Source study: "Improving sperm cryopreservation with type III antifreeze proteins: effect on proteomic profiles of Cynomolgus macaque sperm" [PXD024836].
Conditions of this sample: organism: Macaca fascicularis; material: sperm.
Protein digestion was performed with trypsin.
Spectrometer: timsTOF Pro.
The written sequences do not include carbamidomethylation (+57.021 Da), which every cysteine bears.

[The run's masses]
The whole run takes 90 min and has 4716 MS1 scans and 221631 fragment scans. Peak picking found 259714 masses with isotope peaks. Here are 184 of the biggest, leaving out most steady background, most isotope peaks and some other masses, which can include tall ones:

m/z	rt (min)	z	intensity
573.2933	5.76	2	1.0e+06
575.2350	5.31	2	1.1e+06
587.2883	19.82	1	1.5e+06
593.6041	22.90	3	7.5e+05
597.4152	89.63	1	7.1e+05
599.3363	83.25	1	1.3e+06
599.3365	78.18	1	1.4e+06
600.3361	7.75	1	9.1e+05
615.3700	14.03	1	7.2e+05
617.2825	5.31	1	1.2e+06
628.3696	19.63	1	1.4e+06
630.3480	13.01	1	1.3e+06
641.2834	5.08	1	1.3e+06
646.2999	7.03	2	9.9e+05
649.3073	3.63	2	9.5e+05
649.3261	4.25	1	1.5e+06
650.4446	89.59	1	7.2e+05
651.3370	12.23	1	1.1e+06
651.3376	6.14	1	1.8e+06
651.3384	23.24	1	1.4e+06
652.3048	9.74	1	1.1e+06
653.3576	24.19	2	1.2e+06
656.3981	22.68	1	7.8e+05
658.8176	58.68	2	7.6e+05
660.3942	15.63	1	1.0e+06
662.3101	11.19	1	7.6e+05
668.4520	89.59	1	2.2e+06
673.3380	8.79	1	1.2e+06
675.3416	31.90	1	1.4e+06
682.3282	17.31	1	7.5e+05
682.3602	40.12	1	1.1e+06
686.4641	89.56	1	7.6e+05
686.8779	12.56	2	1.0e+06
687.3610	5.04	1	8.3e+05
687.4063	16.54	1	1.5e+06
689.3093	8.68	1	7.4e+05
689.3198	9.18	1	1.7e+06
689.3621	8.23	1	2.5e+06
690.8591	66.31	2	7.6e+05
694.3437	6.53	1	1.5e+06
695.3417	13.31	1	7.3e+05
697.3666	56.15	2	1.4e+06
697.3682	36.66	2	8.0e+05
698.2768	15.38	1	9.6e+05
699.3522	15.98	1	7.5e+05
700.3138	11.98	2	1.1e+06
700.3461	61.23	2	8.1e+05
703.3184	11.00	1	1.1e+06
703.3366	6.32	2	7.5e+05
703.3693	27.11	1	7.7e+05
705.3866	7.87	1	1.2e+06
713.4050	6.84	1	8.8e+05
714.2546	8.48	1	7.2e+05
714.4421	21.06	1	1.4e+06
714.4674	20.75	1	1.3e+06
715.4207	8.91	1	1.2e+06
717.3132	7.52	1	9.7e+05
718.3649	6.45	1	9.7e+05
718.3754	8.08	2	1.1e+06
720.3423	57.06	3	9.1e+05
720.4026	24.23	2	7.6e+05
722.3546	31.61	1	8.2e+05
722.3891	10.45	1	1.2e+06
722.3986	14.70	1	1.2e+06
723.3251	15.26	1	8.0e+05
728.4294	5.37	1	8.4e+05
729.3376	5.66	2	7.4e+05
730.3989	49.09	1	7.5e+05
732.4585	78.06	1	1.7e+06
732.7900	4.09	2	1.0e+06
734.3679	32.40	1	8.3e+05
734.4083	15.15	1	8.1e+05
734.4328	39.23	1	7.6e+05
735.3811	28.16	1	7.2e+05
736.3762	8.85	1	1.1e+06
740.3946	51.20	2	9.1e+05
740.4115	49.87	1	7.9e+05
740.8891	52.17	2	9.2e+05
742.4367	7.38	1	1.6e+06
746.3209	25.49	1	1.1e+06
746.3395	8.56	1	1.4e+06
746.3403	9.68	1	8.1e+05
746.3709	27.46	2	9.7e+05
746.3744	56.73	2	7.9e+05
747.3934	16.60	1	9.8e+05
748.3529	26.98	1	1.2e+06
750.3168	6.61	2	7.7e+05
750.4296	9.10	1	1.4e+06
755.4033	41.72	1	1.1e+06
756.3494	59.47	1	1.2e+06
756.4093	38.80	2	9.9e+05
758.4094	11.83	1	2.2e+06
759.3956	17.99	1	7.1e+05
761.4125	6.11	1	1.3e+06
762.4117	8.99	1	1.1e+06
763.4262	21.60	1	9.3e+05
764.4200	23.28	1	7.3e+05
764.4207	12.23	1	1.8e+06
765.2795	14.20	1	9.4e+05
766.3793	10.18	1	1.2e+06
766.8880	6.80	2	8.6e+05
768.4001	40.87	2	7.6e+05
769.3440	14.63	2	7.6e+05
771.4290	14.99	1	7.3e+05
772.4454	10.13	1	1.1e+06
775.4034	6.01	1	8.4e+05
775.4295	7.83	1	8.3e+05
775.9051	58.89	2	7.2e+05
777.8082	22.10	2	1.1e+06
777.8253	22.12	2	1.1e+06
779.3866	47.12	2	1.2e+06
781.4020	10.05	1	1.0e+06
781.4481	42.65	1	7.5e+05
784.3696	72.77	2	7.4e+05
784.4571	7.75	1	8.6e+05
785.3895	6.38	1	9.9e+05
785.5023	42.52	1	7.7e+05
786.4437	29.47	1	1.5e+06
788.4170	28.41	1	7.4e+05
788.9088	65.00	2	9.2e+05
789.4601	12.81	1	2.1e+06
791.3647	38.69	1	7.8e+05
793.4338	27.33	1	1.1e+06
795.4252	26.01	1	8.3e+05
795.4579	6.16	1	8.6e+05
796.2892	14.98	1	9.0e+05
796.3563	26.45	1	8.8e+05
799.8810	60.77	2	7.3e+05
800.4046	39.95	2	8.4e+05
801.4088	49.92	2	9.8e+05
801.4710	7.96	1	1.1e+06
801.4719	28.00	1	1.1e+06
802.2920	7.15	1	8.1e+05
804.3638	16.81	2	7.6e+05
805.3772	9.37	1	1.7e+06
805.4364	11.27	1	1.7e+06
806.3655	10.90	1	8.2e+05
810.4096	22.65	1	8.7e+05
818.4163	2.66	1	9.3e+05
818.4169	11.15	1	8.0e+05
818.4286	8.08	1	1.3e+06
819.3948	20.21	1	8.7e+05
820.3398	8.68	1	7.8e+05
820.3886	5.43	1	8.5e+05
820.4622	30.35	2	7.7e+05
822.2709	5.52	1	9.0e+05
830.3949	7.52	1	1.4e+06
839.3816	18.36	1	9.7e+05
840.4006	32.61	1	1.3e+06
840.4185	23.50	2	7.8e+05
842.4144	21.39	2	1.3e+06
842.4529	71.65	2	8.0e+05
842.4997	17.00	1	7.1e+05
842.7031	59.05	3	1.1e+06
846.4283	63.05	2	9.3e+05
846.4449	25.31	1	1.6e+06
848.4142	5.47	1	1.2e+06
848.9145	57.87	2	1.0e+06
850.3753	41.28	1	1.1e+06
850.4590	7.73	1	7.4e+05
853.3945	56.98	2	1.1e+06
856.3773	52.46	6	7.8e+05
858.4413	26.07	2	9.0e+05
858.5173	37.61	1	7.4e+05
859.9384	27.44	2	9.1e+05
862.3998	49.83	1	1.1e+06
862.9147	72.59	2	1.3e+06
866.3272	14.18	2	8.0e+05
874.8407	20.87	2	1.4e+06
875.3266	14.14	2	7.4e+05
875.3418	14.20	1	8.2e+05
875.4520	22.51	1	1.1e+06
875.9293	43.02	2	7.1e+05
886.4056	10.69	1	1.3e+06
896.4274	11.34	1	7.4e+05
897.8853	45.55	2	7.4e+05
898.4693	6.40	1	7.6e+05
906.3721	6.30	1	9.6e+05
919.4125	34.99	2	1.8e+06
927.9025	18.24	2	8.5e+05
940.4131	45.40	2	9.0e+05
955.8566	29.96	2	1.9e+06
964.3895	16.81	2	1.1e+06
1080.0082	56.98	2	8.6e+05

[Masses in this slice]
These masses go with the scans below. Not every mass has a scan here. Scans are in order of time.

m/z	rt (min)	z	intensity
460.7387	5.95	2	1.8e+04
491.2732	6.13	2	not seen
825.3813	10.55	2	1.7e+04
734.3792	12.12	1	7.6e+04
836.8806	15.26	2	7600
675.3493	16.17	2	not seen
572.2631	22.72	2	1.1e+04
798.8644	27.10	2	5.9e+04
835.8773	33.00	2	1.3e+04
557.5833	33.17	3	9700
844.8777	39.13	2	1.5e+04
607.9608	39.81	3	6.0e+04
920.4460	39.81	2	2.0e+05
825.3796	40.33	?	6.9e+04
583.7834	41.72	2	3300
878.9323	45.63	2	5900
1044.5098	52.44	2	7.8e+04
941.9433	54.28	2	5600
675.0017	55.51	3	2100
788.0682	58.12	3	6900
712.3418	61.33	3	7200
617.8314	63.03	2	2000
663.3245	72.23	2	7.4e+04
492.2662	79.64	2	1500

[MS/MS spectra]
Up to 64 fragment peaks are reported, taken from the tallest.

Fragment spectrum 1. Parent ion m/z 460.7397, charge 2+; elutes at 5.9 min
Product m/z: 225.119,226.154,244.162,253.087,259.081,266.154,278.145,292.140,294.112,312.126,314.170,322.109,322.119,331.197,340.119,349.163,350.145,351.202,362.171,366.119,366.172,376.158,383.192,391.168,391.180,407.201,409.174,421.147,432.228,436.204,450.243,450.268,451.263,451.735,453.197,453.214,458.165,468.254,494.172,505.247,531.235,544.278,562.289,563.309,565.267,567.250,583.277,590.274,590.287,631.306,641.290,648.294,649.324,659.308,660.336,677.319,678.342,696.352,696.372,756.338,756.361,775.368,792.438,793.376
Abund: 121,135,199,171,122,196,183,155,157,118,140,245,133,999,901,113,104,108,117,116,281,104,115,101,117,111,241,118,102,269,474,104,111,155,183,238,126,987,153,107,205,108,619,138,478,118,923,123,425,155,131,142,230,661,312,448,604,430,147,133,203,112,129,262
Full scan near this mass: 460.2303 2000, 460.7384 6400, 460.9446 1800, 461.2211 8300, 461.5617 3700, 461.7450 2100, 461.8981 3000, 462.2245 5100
Peak assignments: -
Sequence: no peptide assigned

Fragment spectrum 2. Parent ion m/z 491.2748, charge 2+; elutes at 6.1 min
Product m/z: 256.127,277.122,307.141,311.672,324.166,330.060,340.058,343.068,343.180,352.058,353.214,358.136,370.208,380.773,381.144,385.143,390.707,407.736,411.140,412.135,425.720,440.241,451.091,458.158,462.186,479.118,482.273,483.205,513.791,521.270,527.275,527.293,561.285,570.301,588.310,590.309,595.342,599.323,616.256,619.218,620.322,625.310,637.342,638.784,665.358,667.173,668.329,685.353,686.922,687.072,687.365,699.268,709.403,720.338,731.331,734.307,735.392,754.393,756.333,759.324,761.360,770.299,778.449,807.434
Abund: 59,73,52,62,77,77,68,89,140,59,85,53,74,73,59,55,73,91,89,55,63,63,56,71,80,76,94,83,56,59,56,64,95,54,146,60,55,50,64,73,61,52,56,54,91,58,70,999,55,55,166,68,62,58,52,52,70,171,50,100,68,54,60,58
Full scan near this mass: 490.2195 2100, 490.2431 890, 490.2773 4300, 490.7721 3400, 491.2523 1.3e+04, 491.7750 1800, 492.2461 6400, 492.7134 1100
Peak assignments: 343.180 y6^2, 482.273 precursor-H2O^2, 570.301 y5-H2O, 588.310 y5, 668.329 y6-NH3, 685.353 y6, 807.434 b8
Sequence: PAKPPSTQR
Estimated confidence: low

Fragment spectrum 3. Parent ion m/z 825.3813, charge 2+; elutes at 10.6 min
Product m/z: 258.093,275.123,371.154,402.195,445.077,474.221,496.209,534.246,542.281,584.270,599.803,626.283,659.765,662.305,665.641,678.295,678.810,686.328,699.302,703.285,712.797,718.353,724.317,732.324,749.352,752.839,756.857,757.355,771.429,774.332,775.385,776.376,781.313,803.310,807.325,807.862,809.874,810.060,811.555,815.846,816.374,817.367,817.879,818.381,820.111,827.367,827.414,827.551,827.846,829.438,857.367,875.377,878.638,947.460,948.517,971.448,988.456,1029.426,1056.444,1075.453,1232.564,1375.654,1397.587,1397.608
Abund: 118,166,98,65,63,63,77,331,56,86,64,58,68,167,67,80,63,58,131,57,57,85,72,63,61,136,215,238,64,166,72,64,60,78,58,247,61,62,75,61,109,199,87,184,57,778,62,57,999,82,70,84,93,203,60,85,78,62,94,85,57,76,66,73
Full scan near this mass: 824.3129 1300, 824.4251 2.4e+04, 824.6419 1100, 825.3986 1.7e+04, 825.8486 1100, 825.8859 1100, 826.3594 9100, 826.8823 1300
Peak assignments: 275.123 b2, 371.154 b3-H2O, 402.195 y4-H2O, 534.246 y5, 662.305 y6, 703.285 b5, 756.857 y13^2, 757.355 y13^2 iso1, 774.332 b6, 775.385 y7, 816.374 precursor-H2O^2, 857.367 b7-H2O, 875.377 b7, 947.460 y9, 971.448 b8-NH3, 988.456 b8, 1375.654 y12
Sequence: HHNWQATLQNESGK
Estimated confidence: very high

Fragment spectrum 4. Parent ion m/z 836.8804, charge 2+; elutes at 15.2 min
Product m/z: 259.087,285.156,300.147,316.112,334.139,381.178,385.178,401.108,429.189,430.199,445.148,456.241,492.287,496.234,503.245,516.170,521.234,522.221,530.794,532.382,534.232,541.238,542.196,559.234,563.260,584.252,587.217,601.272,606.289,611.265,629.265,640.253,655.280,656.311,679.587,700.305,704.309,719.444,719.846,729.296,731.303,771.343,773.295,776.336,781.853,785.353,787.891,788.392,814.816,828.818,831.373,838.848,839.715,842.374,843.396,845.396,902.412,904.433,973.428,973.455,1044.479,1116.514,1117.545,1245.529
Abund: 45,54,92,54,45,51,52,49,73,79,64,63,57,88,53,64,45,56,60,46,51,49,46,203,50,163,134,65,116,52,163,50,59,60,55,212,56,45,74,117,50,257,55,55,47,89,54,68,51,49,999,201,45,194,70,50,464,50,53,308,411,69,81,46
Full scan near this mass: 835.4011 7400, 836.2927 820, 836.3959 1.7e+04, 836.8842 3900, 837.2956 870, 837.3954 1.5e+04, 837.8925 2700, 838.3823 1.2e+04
Peak assignments: 259.087 int(EE), 300.147 b3, 316.112 int(GEE), 429.189 b4, 445.148 int(GEEE), 601.272 a6, 611.265 b6-H2O, 629.265 b6, 700.305 b7, 771.343 b8, 831.373 y7, 842.374 b9, 902.412 y8, 973.455 y9, 1044.479 y10
Sequence: IGEEEAAAAPEAETER
Estimated confidence: high

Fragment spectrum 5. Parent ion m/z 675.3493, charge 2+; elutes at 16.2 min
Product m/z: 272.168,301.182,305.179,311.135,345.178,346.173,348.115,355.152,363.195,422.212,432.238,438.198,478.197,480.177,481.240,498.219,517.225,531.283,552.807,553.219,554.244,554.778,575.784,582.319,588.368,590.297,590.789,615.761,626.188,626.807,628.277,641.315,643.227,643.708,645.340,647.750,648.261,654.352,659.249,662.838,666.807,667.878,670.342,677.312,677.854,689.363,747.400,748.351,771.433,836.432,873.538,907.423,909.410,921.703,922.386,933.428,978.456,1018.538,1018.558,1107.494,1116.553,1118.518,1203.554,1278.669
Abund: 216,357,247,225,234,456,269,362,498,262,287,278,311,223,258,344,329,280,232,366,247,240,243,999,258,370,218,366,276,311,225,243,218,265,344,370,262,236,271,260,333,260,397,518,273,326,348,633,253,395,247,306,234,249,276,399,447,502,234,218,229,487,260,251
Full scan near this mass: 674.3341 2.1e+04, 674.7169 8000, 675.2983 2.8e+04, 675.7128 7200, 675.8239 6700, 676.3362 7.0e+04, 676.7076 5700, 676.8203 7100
Peak assignments: 305.179 y3, 582.319 y10^2, 748.351 b6, 1116.553 b10, 1278.669 y11
Sequence: ADEYLRPSLASK
Estimated confidence: high

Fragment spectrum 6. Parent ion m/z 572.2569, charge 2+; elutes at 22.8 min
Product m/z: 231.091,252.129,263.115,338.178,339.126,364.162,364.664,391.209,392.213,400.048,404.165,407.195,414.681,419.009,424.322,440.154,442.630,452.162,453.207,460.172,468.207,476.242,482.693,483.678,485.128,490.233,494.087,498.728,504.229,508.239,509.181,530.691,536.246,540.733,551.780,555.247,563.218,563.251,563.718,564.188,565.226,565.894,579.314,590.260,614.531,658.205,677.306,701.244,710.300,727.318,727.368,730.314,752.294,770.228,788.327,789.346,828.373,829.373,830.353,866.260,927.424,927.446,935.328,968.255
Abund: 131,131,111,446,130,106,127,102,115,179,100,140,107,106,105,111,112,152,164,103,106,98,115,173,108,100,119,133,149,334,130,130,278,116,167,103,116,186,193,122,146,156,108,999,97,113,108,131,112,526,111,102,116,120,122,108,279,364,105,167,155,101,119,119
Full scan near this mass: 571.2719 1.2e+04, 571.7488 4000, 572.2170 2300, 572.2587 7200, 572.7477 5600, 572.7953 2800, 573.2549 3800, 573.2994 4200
Peak assignments: 338.178 y2, 364.162 y5^2, 414.681 y6^2, 453.207 y3, 498.728 y8-H2O^2, 536.246 b5-H2O, 563.251 precursor-H2O^2, 590.260 y4, 710.300 y5-NH3, 727.318 y5, 788.327 b7-H2O, 828.373 y6, 927.424 y7
Sequence: ESVTHHDYR
Estimated confidence: very high

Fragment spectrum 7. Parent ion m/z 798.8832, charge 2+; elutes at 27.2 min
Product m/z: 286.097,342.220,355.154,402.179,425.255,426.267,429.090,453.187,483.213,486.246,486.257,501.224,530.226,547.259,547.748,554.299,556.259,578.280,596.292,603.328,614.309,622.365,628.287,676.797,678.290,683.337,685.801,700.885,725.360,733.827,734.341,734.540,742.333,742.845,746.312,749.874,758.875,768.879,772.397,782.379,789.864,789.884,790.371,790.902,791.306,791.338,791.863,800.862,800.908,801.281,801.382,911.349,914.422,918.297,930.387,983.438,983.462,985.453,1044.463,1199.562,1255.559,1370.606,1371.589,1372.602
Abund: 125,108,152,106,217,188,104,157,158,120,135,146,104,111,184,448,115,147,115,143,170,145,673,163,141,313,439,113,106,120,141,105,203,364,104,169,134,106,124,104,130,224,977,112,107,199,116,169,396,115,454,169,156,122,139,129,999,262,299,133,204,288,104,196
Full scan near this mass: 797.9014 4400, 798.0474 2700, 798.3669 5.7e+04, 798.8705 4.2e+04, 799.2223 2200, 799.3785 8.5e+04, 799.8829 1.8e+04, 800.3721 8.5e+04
Peak assignments: 425.255 y3, 486.257 b5, 547.259 y8-H2O^2, 547.748 y8-NH3^2, 554.299 y4, 556.259 y8^2, 596.292 b6-H2O, 614.309 b6, 628.287 y10^2, 676.797 y11-H2O^2, 683.337 y5, 685.801 y11^2, 733.827 y12-NH3^2, 742.333 y12^2, 782.379 b7-H2O, 789.884 precursor-H2O^2, 790.371 precursor-NH3^2, 914.422 b8, 983.462 y7, 1255.559 y10, 1370.606 y11
Sequence: LLDGSQWNEEHLR
Estimated confidence: very high

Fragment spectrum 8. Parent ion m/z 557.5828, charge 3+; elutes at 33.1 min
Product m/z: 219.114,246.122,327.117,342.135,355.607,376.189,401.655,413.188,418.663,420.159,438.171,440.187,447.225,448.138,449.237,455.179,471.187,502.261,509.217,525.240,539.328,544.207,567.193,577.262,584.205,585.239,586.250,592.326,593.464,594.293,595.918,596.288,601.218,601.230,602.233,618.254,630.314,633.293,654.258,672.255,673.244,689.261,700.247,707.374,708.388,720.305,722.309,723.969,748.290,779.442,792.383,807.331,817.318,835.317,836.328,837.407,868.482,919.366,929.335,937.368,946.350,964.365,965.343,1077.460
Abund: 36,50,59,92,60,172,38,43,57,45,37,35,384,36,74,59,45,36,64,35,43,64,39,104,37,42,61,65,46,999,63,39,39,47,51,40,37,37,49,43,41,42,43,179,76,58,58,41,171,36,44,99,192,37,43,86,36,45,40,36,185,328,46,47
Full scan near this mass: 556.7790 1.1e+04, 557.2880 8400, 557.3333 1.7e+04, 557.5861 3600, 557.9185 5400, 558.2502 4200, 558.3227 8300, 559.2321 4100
Peak assignments: 376.189 y3, 447.225 y4, 544.207 b4, 577.262 y5-NH3, 584.205 b5-NH3, 594.293 y5, 601.230 b5, 707.374 y6, 720.305 a6, 748.290 b6, 817.318 b7-H2O, 946.350 b8-H2O, 964.365 b8
Sequence: YQDHGFSEIFANSR
Estimated confidence: high

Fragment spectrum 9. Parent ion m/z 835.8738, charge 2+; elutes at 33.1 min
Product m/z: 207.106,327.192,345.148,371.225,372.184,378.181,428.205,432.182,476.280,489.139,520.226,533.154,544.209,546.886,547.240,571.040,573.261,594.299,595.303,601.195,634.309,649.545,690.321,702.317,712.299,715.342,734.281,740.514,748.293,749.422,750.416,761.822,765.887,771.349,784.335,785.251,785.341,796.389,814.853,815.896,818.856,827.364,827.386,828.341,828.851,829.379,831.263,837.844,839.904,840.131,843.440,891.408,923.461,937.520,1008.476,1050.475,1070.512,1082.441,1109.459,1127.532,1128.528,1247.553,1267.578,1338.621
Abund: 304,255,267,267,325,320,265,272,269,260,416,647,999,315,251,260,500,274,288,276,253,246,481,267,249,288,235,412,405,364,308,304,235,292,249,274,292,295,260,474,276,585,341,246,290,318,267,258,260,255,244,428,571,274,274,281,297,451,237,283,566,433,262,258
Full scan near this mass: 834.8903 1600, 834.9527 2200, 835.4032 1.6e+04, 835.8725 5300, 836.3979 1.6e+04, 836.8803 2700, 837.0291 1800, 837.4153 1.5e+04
The same neutral mass as scan 8, in a different charge state and at about the same time. Recurring here: that scan's b4, b6 and y5.
Peak assignments: 544.209 b4, 594.299 y5, 690.321 y12^2, 748.293 b6, 827.364 precursor-NH3^2, 923.461 y8, 1070.512 y9, 1127.532 y10, 1247.553 y11-NH3
Sequence: YQDHGFSEIFANSR
Estimated confidence: moderate

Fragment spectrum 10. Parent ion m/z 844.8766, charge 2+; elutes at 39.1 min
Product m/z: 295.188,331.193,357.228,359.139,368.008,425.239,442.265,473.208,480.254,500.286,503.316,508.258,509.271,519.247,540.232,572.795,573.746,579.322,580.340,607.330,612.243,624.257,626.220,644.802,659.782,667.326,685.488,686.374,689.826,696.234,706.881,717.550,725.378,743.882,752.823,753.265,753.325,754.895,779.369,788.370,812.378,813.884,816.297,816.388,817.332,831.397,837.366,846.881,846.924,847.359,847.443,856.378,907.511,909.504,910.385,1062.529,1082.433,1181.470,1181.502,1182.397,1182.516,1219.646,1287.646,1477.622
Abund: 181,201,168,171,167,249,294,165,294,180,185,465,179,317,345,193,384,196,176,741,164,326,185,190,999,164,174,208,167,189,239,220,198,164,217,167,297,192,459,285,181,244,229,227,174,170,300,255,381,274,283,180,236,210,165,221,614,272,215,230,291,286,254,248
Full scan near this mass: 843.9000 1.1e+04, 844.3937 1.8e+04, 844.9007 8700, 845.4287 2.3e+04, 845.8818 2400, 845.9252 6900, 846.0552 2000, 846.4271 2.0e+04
Peak assignments: 508.258 b4, 519.247 y4, 607.330 b5, 659.782 y11^2, 752.823 y12^2, 753.325 y12^2 iso1, 779.369 b7, 910.385 y7, 1082.433 y9, 1181.502 y10
Sequence: LAWHVGDFEDTDQR
Estimated confidence: high

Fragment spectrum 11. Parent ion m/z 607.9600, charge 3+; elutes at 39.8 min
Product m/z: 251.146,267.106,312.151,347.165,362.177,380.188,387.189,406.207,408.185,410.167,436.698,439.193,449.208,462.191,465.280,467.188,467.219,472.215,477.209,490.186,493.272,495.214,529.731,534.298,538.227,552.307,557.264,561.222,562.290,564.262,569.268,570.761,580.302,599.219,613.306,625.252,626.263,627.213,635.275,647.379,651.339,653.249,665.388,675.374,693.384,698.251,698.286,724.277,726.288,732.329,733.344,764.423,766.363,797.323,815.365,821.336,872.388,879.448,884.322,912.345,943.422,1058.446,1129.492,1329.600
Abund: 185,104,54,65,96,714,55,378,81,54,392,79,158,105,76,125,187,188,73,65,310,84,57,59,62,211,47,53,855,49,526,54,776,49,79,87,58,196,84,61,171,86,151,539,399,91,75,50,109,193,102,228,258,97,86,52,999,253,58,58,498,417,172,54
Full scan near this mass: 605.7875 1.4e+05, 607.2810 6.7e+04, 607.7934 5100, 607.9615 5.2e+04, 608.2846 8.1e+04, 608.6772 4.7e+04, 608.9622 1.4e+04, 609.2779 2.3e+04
Peak assignments: 251.146 b2, 267.106 int(HE), 362.177 b3-H2O, 380.188 b3, 406.207 y3, 408.185 y6^2, 410.167 int(T(-h2o)YY), 436.698 y7^2, 465.280 a4, 467.188 int(GT(-h2o)YY), 467.219 int(HEIS), 472.215 y8^2, 493.272 b4, 529.731 y9^2, 552.307 a5, 562.290 b5-H2O, 569.268 y4, 580.302 b5, 665.388 a6, 675.374 b6-H2O, 693.384 b6, 732.329 y5, 764.423 b7, 815.365 y6, 872.388 y7, 879.448 b8, 943.422 y8, 1058.446 y9, 1129.492 y10, 1329.600 y12
Sequence: IHEISLADAGT(-h2o)YYCVK
Estimated confidence: high

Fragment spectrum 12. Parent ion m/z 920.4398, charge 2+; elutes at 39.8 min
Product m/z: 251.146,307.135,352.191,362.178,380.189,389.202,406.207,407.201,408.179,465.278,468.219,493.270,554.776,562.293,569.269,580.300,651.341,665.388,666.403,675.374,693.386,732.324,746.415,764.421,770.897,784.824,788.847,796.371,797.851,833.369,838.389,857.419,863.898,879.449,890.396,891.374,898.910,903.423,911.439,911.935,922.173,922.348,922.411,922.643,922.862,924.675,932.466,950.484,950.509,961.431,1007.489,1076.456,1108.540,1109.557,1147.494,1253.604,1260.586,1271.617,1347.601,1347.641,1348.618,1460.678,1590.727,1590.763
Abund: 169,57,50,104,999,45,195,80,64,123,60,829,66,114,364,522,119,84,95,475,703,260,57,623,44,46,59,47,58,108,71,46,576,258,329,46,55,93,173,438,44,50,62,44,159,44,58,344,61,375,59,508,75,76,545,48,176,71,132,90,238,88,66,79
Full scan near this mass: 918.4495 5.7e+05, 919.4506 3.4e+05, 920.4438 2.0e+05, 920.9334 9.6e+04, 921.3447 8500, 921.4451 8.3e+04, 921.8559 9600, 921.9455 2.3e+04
Against scan 11, this peptide measures about 18.01 Da heavier. The peaks in common include scan 11's b4, b5, b6, b7, b8, y3, y4 and y5. Moved by the same mass: that scan's y6 to 833.369, y7 to 890.396, y8 to 961.431, y9 to 1076.456, y10 to 1147.494.
Peak assignments: 251.146 b2, 352.191 a3, 362.178 b3-H2O, 380.189 b3, 406.207 y3, 465.278 a4, 493.270 b4, 554.776 b11^2, 562.293 b5-H2O, 569.269 y4, 580.300 b5, 665.388 a6, 675.374 b6-H2O, 693.386 b6, 732.324 y5, 746.415 b7-H2O, 764.421 b7, 788.847 b14-H2O^2, 797.851 b14^2, 833.369 y6, 838.389 b15-H2O^2, 863.898 y15^2, 879.449 b8, 890.396 y7, 911.439 precursor-H2O^2, 911.935 precursor-NH3^2, 932.466 b9-H2O, 950.484 b9, 961.431 y8, 1007.489 b10, 1076.456 y9, 1108.540 b11, 1147.494 y10, 1253.604 b12-H2O, 1260.586 y11, 1271.617 b12, 1347.601 y12, 1460.678 y13
Sequence: IHEISLADAGTYYCVK
Estimated confidence: very high

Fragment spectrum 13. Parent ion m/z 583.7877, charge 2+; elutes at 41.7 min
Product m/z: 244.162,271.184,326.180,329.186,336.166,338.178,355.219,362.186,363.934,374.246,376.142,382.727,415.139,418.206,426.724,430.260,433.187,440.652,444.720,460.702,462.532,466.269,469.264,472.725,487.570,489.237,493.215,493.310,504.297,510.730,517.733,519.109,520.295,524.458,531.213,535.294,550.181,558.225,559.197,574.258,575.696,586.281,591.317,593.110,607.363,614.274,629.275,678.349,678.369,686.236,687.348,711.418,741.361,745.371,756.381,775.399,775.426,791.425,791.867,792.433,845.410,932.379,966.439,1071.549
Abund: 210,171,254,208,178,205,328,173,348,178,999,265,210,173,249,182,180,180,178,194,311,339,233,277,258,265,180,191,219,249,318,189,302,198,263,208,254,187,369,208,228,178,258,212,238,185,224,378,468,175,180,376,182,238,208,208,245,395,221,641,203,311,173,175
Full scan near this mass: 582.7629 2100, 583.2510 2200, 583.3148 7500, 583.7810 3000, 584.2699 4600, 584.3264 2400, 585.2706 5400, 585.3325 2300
Peak assignments: -
Sequence: no confident match

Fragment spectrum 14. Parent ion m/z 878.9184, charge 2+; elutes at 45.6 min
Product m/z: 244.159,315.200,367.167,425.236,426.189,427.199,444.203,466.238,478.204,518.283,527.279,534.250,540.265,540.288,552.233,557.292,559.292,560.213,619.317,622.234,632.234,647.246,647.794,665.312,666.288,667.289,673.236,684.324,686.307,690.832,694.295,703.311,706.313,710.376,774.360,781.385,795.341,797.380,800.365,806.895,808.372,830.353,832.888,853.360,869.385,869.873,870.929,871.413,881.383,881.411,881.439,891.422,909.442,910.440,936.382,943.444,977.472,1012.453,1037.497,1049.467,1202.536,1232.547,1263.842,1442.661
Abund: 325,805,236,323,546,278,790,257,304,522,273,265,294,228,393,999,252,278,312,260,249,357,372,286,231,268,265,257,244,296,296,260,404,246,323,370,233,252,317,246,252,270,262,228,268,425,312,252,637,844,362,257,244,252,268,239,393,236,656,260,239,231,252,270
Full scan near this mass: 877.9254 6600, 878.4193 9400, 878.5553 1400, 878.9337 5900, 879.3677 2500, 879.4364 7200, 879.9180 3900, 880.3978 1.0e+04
Peak assignments: 244.159 y2, 315.200 y3, 426.189 b4-H2O, 444.203 b4, 534.250 int(ELYQ), 540.265 b5-NH3, 557.292 b5, 781.385 y7, 891.422 y8-H2O, 909.442 y8, 910.440 y8 iso1, 1037.497 y9, 1442.661 b12
Sequence: SNLELYQQYTAMAPK
Estimated confidence: high

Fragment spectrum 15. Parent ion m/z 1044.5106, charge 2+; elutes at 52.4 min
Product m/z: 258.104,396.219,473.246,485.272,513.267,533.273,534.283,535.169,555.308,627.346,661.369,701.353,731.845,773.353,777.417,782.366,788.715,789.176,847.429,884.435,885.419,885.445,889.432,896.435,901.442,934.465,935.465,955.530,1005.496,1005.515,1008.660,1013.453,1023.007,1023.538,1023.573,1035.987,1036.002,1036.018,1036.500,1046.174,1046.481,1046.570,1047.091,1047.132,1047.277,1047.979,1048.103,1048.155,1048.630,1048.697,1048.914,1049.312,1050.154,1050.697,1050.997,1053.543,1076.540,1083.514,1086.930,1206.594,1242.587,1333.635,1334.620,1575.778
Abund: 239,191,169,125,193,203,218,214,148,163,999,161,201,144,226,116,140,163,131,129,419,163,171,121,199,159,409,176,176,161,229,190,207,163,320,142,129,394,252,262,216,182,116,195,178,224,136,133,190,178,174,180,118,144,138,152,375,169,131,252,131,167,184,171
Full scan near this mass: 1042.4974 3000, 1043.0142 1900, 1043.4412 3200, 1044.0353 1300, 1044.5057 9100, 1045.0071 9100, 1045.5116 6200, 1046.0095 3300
Peak assignments: 513.267 b6, 533.273 y4, 661.369 y5, 731.845 y13^2, 847.429 y7, 884.435 b9, 934.465 y8, 1005.515 y9, 1036.002 precursor-NH3^2, 1036.500 precursor-NH3^2 iso1, 1076.540 y10, 1083.514 b11, 1333.635 y12, 1575.778 y14
Sequence: GAALAELEEQAASADKPNFR
Estimated confidence: very high

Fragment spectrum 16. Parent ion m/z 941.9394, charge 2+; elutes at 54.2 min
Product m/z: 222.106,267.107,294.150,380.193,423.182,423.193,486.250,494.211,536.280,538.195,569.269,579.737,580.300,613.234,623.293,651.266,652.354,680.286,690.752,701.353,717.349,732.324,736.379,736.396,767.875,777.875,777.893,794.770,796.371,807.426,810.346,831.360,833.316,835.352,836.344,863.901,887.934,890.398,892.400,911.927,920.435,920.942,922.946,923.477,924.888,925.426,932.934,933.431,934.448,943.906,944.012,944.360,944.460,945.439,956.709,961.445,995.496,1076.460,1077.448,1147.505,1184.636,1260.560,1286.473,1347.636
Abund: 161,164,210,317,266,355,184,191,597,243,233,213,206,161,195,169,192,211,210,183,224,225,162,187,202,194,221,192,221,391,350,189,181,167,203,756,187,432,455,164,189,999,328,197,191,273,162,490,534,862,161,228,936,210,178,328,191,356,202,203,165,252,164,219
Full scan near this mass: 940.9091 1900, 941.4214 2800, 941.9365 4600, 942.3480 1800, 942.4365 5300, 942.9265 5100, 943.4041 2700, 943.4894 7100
Compared with scan 12, the neutral mass is about 43.00 Da heavier. Shared peaks include scan 12's y4, y5, y7, y8, y9, y10, y11 and y15^2. Shifted by that mass: scan 12's b2 to 294.150, b3 to 423.193, b4 to 536.280, b6 to 736.396, b7 to 807.426.
Peak assignments: 294.150 b2, 423.193 b3, 536.280 b4, 569.269 y4, 732.324 y5, 736.396 b6, 807.426 b7, 810.346 b14-H2O^2, 863.901 y15^2, 890.398 y7, 932.934 precursor-H2O^2, 933.431 precursor-NH3^2, 961.445 y8, 1076.460 y9, 1147.505 y10, 1260.560 y11, 1347.636 y12
Sequence: (carb)-IHEISLADAGTYYCVK
Estimated confidence: high

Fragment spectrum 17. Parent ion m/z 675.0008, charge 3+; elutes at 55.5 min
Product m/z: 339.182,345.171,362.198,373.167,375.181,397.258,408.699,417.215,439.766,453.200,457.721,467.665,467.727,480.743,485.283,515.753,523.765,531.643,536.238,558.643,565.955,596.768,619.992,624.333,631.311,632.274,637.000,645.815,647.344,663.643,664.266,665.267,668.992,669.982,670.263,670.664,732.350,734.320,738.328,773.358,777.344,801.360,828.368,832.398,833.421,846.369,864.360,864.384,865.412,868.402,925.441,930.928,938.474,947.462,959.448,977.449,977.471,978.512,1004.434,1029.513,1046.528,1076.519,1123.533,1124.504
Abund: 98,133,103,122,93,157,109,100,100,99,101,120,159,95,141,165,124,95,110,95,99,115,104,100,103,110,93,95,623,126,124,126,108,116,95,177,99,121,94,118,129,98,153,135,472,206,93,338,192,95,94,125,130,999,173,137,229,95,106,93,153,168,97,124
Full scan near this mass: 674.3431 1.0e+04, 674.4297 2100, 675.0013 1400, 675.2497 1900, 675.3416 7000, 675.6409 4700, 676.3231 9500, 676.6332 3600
Peak assignments: 397.258 y3, 408.699 y6-NH3^2, 417.215 y6^2, 523.765 y8^2, 647.344 y5, 664.266 b5, 668.992 precursor-H2O^3, 777.344 b6, 833.421 y6, 846.369 b7-H2O, 864.384 b7, 938.474 y15^2, 947.462 y7, 959.448 b8-H2O, 977.471 b8, 1029.513 y8-NH3, 1046.528 y8, 1076.519 b9
Sequence: FYDHTLSIVNWYSHLK
Estimated confidence: very high

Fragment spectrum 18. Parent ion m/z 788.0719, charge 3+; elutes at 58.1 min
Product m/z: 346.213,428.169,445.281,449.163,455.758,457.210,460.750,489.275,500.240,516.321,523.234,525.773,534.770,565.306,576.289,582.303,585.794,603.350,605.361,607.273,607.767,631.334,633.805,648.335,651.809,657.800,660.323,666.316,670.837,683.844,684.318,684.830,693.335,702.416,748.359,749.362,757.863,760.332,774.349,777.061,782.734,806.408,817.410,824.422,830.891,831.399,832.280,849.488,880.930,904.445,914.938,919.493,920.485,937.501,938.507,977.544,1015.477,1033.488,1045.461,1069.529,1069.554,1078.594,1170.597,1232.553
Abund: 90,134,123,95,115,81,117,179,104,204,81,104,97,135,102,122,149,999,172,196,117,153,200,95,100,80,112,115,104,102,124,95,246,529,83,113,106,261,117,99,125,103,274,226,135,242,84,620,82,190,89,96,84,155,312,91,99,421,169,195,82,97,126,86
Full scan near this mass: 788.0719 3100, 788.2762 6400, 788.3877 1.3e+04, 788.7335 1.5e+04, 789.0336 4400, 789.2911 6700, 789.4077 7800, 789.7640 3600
Peak assignments: 346.213 y2, 445.281 y3, 449.163 int(MTDT), 489.275 y8^2, 516.321 y4, 525.773 b10-H2O^2, 534.770 b10^2, 565.306 b5, 576.289 b11-H2O^2, 603.350 y5, 633.805 b12-H2O^2, 648.335 b6-H2O, 684.318 b13-H2O^2, 684.830 b13-NH3^2, 693.335 b13^2, 702.416 y6, 748.359 b14-H2O^2, 806.408 b8-H2O, 824.422 b8, 830.891 b15^2, 831.399 b15^2 iso1, 849.488 y7, 914.938 b17-H2O^2, 919.493 b9-H2O, 920.485 b9-NH3, 937.501 b9, 977.544 y8, 1078.594 y9
Sequence: NLHSITGTLMTDTQFVSAVK(carb)R
Estimated confidence: high

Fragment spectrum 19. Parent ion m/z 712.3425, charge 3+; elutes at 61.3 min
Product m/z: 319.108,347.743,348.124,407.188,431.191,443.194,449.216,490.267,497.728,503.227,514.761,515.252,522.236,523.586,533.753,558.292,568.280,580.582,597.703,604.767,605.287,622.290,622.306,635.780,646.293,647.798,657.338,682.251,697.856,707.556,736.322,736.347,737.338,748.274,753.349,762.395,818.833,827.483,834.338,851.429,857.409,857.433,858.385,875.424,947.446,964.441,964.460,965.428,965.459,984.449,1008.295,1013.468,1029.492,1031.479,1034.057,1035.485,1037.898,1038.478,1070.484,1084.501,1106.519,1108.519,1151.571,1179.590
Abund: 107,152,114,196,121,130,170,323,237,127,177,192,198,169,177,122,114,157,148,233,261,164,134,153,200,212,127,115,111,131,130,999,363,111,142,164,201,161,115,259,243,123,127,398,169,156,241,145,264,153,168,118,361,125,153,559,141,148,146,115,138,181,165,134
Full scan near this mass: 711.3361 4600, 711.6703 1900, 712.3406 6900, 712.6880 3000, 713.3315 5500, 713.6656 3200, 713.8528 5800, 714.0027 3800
Peak assignments: 431.191 int(ADIM), 490.267 y4, 515.252 b9^2, 568.280 b5-H2O, 736.347 y6, 858.385 b8, 947.446 y8-NH3, 964.460 y8, 965.459 y8 iso1, 1029.492 b9, 1035.485 y9, 1106.519 y10
Sequence: TVFTHGSQK(carb)AADIMDAMLR
Estimated confidence: low

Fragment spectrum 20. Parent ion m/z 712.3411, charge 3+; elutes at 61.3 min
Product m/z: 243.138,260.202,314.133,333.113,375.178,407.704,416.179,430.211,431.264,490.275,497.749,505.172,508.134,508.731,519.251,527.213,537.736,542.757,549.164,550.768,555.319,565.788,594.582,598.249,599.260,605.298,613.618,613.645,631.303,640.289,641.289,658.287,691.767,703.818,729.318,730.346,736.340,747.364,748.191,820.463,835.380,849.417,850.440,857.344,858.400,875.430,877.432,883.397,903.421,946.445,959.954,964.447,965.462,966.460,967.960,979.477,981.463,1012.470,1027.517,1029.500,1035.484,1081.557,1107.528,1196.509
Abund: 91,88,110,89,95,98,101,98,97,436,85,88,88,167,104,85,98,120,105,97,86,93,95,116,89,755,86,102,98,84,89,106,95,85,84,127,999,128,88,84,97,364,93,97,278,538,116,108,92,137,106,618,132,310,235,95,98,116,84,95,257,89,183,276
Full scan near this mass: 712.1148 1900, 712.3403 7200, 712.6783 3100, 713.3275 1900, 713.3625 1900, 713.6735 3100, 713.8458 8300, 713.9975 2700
Peak assignments: 490.275 y4, 550.768 b10^2, 605.298 y5, 730.346 b7, 736.340 y6, 835.380 y15-NH3^2, 849.417 y7, 858.400 b8, 946.445 y8-H2O, 964.447 y8, 967.960 y17^2, 1012.470 b9-NH3, 1029.500 b9, 1035.484 y9
Sequence: TVFTHGSQK(carb)AADIMDAMLR
Estimated confidence: high

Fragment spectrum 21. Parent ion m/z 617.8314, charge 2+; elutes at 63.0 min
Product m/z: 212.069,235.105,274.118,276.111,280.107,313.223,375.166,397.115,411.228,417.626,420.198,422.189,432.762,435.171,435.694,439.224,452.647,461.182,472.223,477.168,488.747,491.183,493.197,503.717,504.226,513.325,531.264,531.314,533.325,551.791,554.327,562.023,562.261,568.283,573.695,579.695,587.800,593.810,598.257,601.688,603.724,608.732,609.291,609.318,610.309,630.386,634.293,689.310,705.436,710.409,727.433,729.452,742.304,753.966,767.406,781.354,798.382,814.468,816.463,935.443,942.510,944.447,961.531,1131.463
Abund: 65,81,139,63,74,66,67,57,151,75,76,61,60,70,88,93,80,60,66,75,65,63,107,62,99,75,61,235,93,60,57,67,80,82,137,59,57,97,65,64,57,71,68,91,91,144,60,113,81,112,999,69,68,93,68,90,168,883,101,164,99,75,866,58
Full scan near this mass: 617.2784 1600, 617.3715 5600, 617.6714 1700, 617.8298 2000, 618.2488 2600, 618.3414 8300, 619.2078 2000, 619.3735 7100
Peak assignments: 235.105 int(FS), 274.118 b2, 531.314 y5, 609.318 precursor-NH3^2, 630.386 y6, 710.409 y7-NH3, 727.433 y7, 814.468 y8, 961.531 y9
Sequence: LCFSPVGSVLR
Estimated confidence: high

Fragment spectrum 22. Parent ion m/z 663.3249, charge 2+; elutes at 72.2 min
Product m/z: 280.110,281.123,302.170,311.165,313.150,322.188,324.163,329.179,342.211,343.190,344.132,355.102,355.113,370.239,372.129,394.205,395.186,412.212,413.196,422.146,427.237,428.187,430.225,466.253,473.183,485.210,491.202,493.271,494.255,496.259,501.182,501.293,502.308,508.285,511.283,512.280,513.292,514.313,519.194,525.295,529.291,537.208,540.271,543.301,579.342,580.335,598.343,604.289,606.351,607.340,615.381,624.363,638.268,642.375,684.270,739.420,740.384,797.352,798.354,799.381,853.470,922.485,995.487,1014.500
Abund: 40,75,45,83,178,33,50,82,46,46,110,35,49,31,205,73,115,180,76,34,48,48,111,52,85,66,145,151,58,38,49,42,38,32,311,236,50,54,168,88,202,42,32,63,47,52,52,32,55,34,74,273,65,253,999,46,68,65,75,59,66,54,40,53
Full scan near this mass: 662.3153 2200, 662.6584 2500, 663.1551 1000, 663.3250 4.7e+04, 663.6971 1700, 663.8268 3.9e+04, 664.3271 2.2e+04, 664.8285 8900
Peak assignments: 302.170 int(TVT), 311.165 b3-H2O, 313.150 y2, 329.179 b3, 372.129 int(PGGC), 412.212 b4-H2O, 413.196 b4-NH3, 422.146 int(GGCF), 430.225 b4, 473.183 y3, 511.283 b5-H2O, 519.194 int(PGGCF), 529.291 b5, 624.363 b6-H2O, 642.375 b6, 684.270 y6, 739.420 b7, 797.352 y7, 853.470 b9, 995.487 b10-H2O
Sequence: QTVTVLPGGCFF
Estimated confidence: very high

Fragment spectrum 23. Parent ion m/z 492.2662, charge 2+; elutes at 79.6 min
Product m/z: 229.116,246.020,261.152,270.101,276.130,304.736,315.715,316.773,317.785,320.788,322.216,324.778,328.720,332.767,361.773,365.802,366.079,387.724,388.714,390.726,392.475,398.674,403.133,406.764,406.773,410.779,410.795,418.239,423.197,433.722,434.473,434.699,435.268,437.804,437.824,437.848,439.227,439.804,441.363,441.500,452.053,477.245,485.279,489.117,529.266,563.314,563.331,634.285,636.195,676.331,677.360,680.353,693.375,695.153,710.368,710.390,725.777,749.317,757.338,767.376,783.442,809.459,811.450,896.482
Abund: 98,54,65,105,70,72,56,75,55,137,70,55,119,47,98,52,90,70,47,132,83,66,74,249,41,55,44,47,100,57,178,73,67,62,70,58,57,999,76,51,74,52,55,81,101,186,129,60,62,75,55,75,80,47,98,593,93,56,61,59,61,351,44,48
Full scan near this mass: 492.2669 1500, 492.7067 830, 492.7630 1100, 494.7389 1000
Peak assignments: 418.239 y3-NH3, 435.268 y3, 563.331 y4, 693.375 y5-NH3, 710.390 y5, 809.459 y6, 896.482 y7
Sequence: SSVFQFLR
Estimated confidence: very high

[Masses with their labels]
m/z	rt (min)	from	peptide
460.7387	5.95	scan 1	unassigned
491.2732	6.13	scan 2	PAKPPSTQR (only a guess)
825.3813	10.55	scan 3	HHNWQATLQNESGK
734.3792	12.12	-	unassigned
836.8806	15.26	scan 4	IGEEEAAAAPEAETER
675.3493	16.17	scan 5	ADEYLRPSLASK
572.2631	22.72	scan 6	ESVTHHDYR
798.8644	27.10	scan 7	LLDGSQWNEEHLR
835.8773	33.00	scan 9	YQDHGFSEIFANSR (uncertain)
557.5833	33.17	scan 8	YQDHGFSEIFANSR
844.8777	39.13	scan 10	LAWHVGDFEDTDQR
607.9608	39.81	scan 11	IHEISLADAGT(-h2o)YYCVK
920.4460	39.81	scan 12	IHEISLADAGTYYCVK
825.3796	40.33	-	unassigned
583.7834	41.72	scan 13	unassigned
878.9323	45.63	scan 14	SNLELYQQYTAMAPK
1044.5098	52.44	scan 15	GAALAELEEQAASADKPNFR
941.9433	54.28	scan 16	(carb)-IHEISLADAGTYYCVK
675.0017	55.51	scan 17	FYDHTLSIVNWYSHLK
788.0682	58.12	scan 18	NLHSITGTLMTDTQFVSAVK(carb)R
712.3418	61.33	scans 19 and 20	TVFTHGSQK(carb)AADIMDAMLR
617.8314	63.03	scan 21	LCFSPVGSVLR
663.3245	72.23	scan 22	QTVTVLPGGCFF
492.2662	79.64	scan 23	SSVFQFLR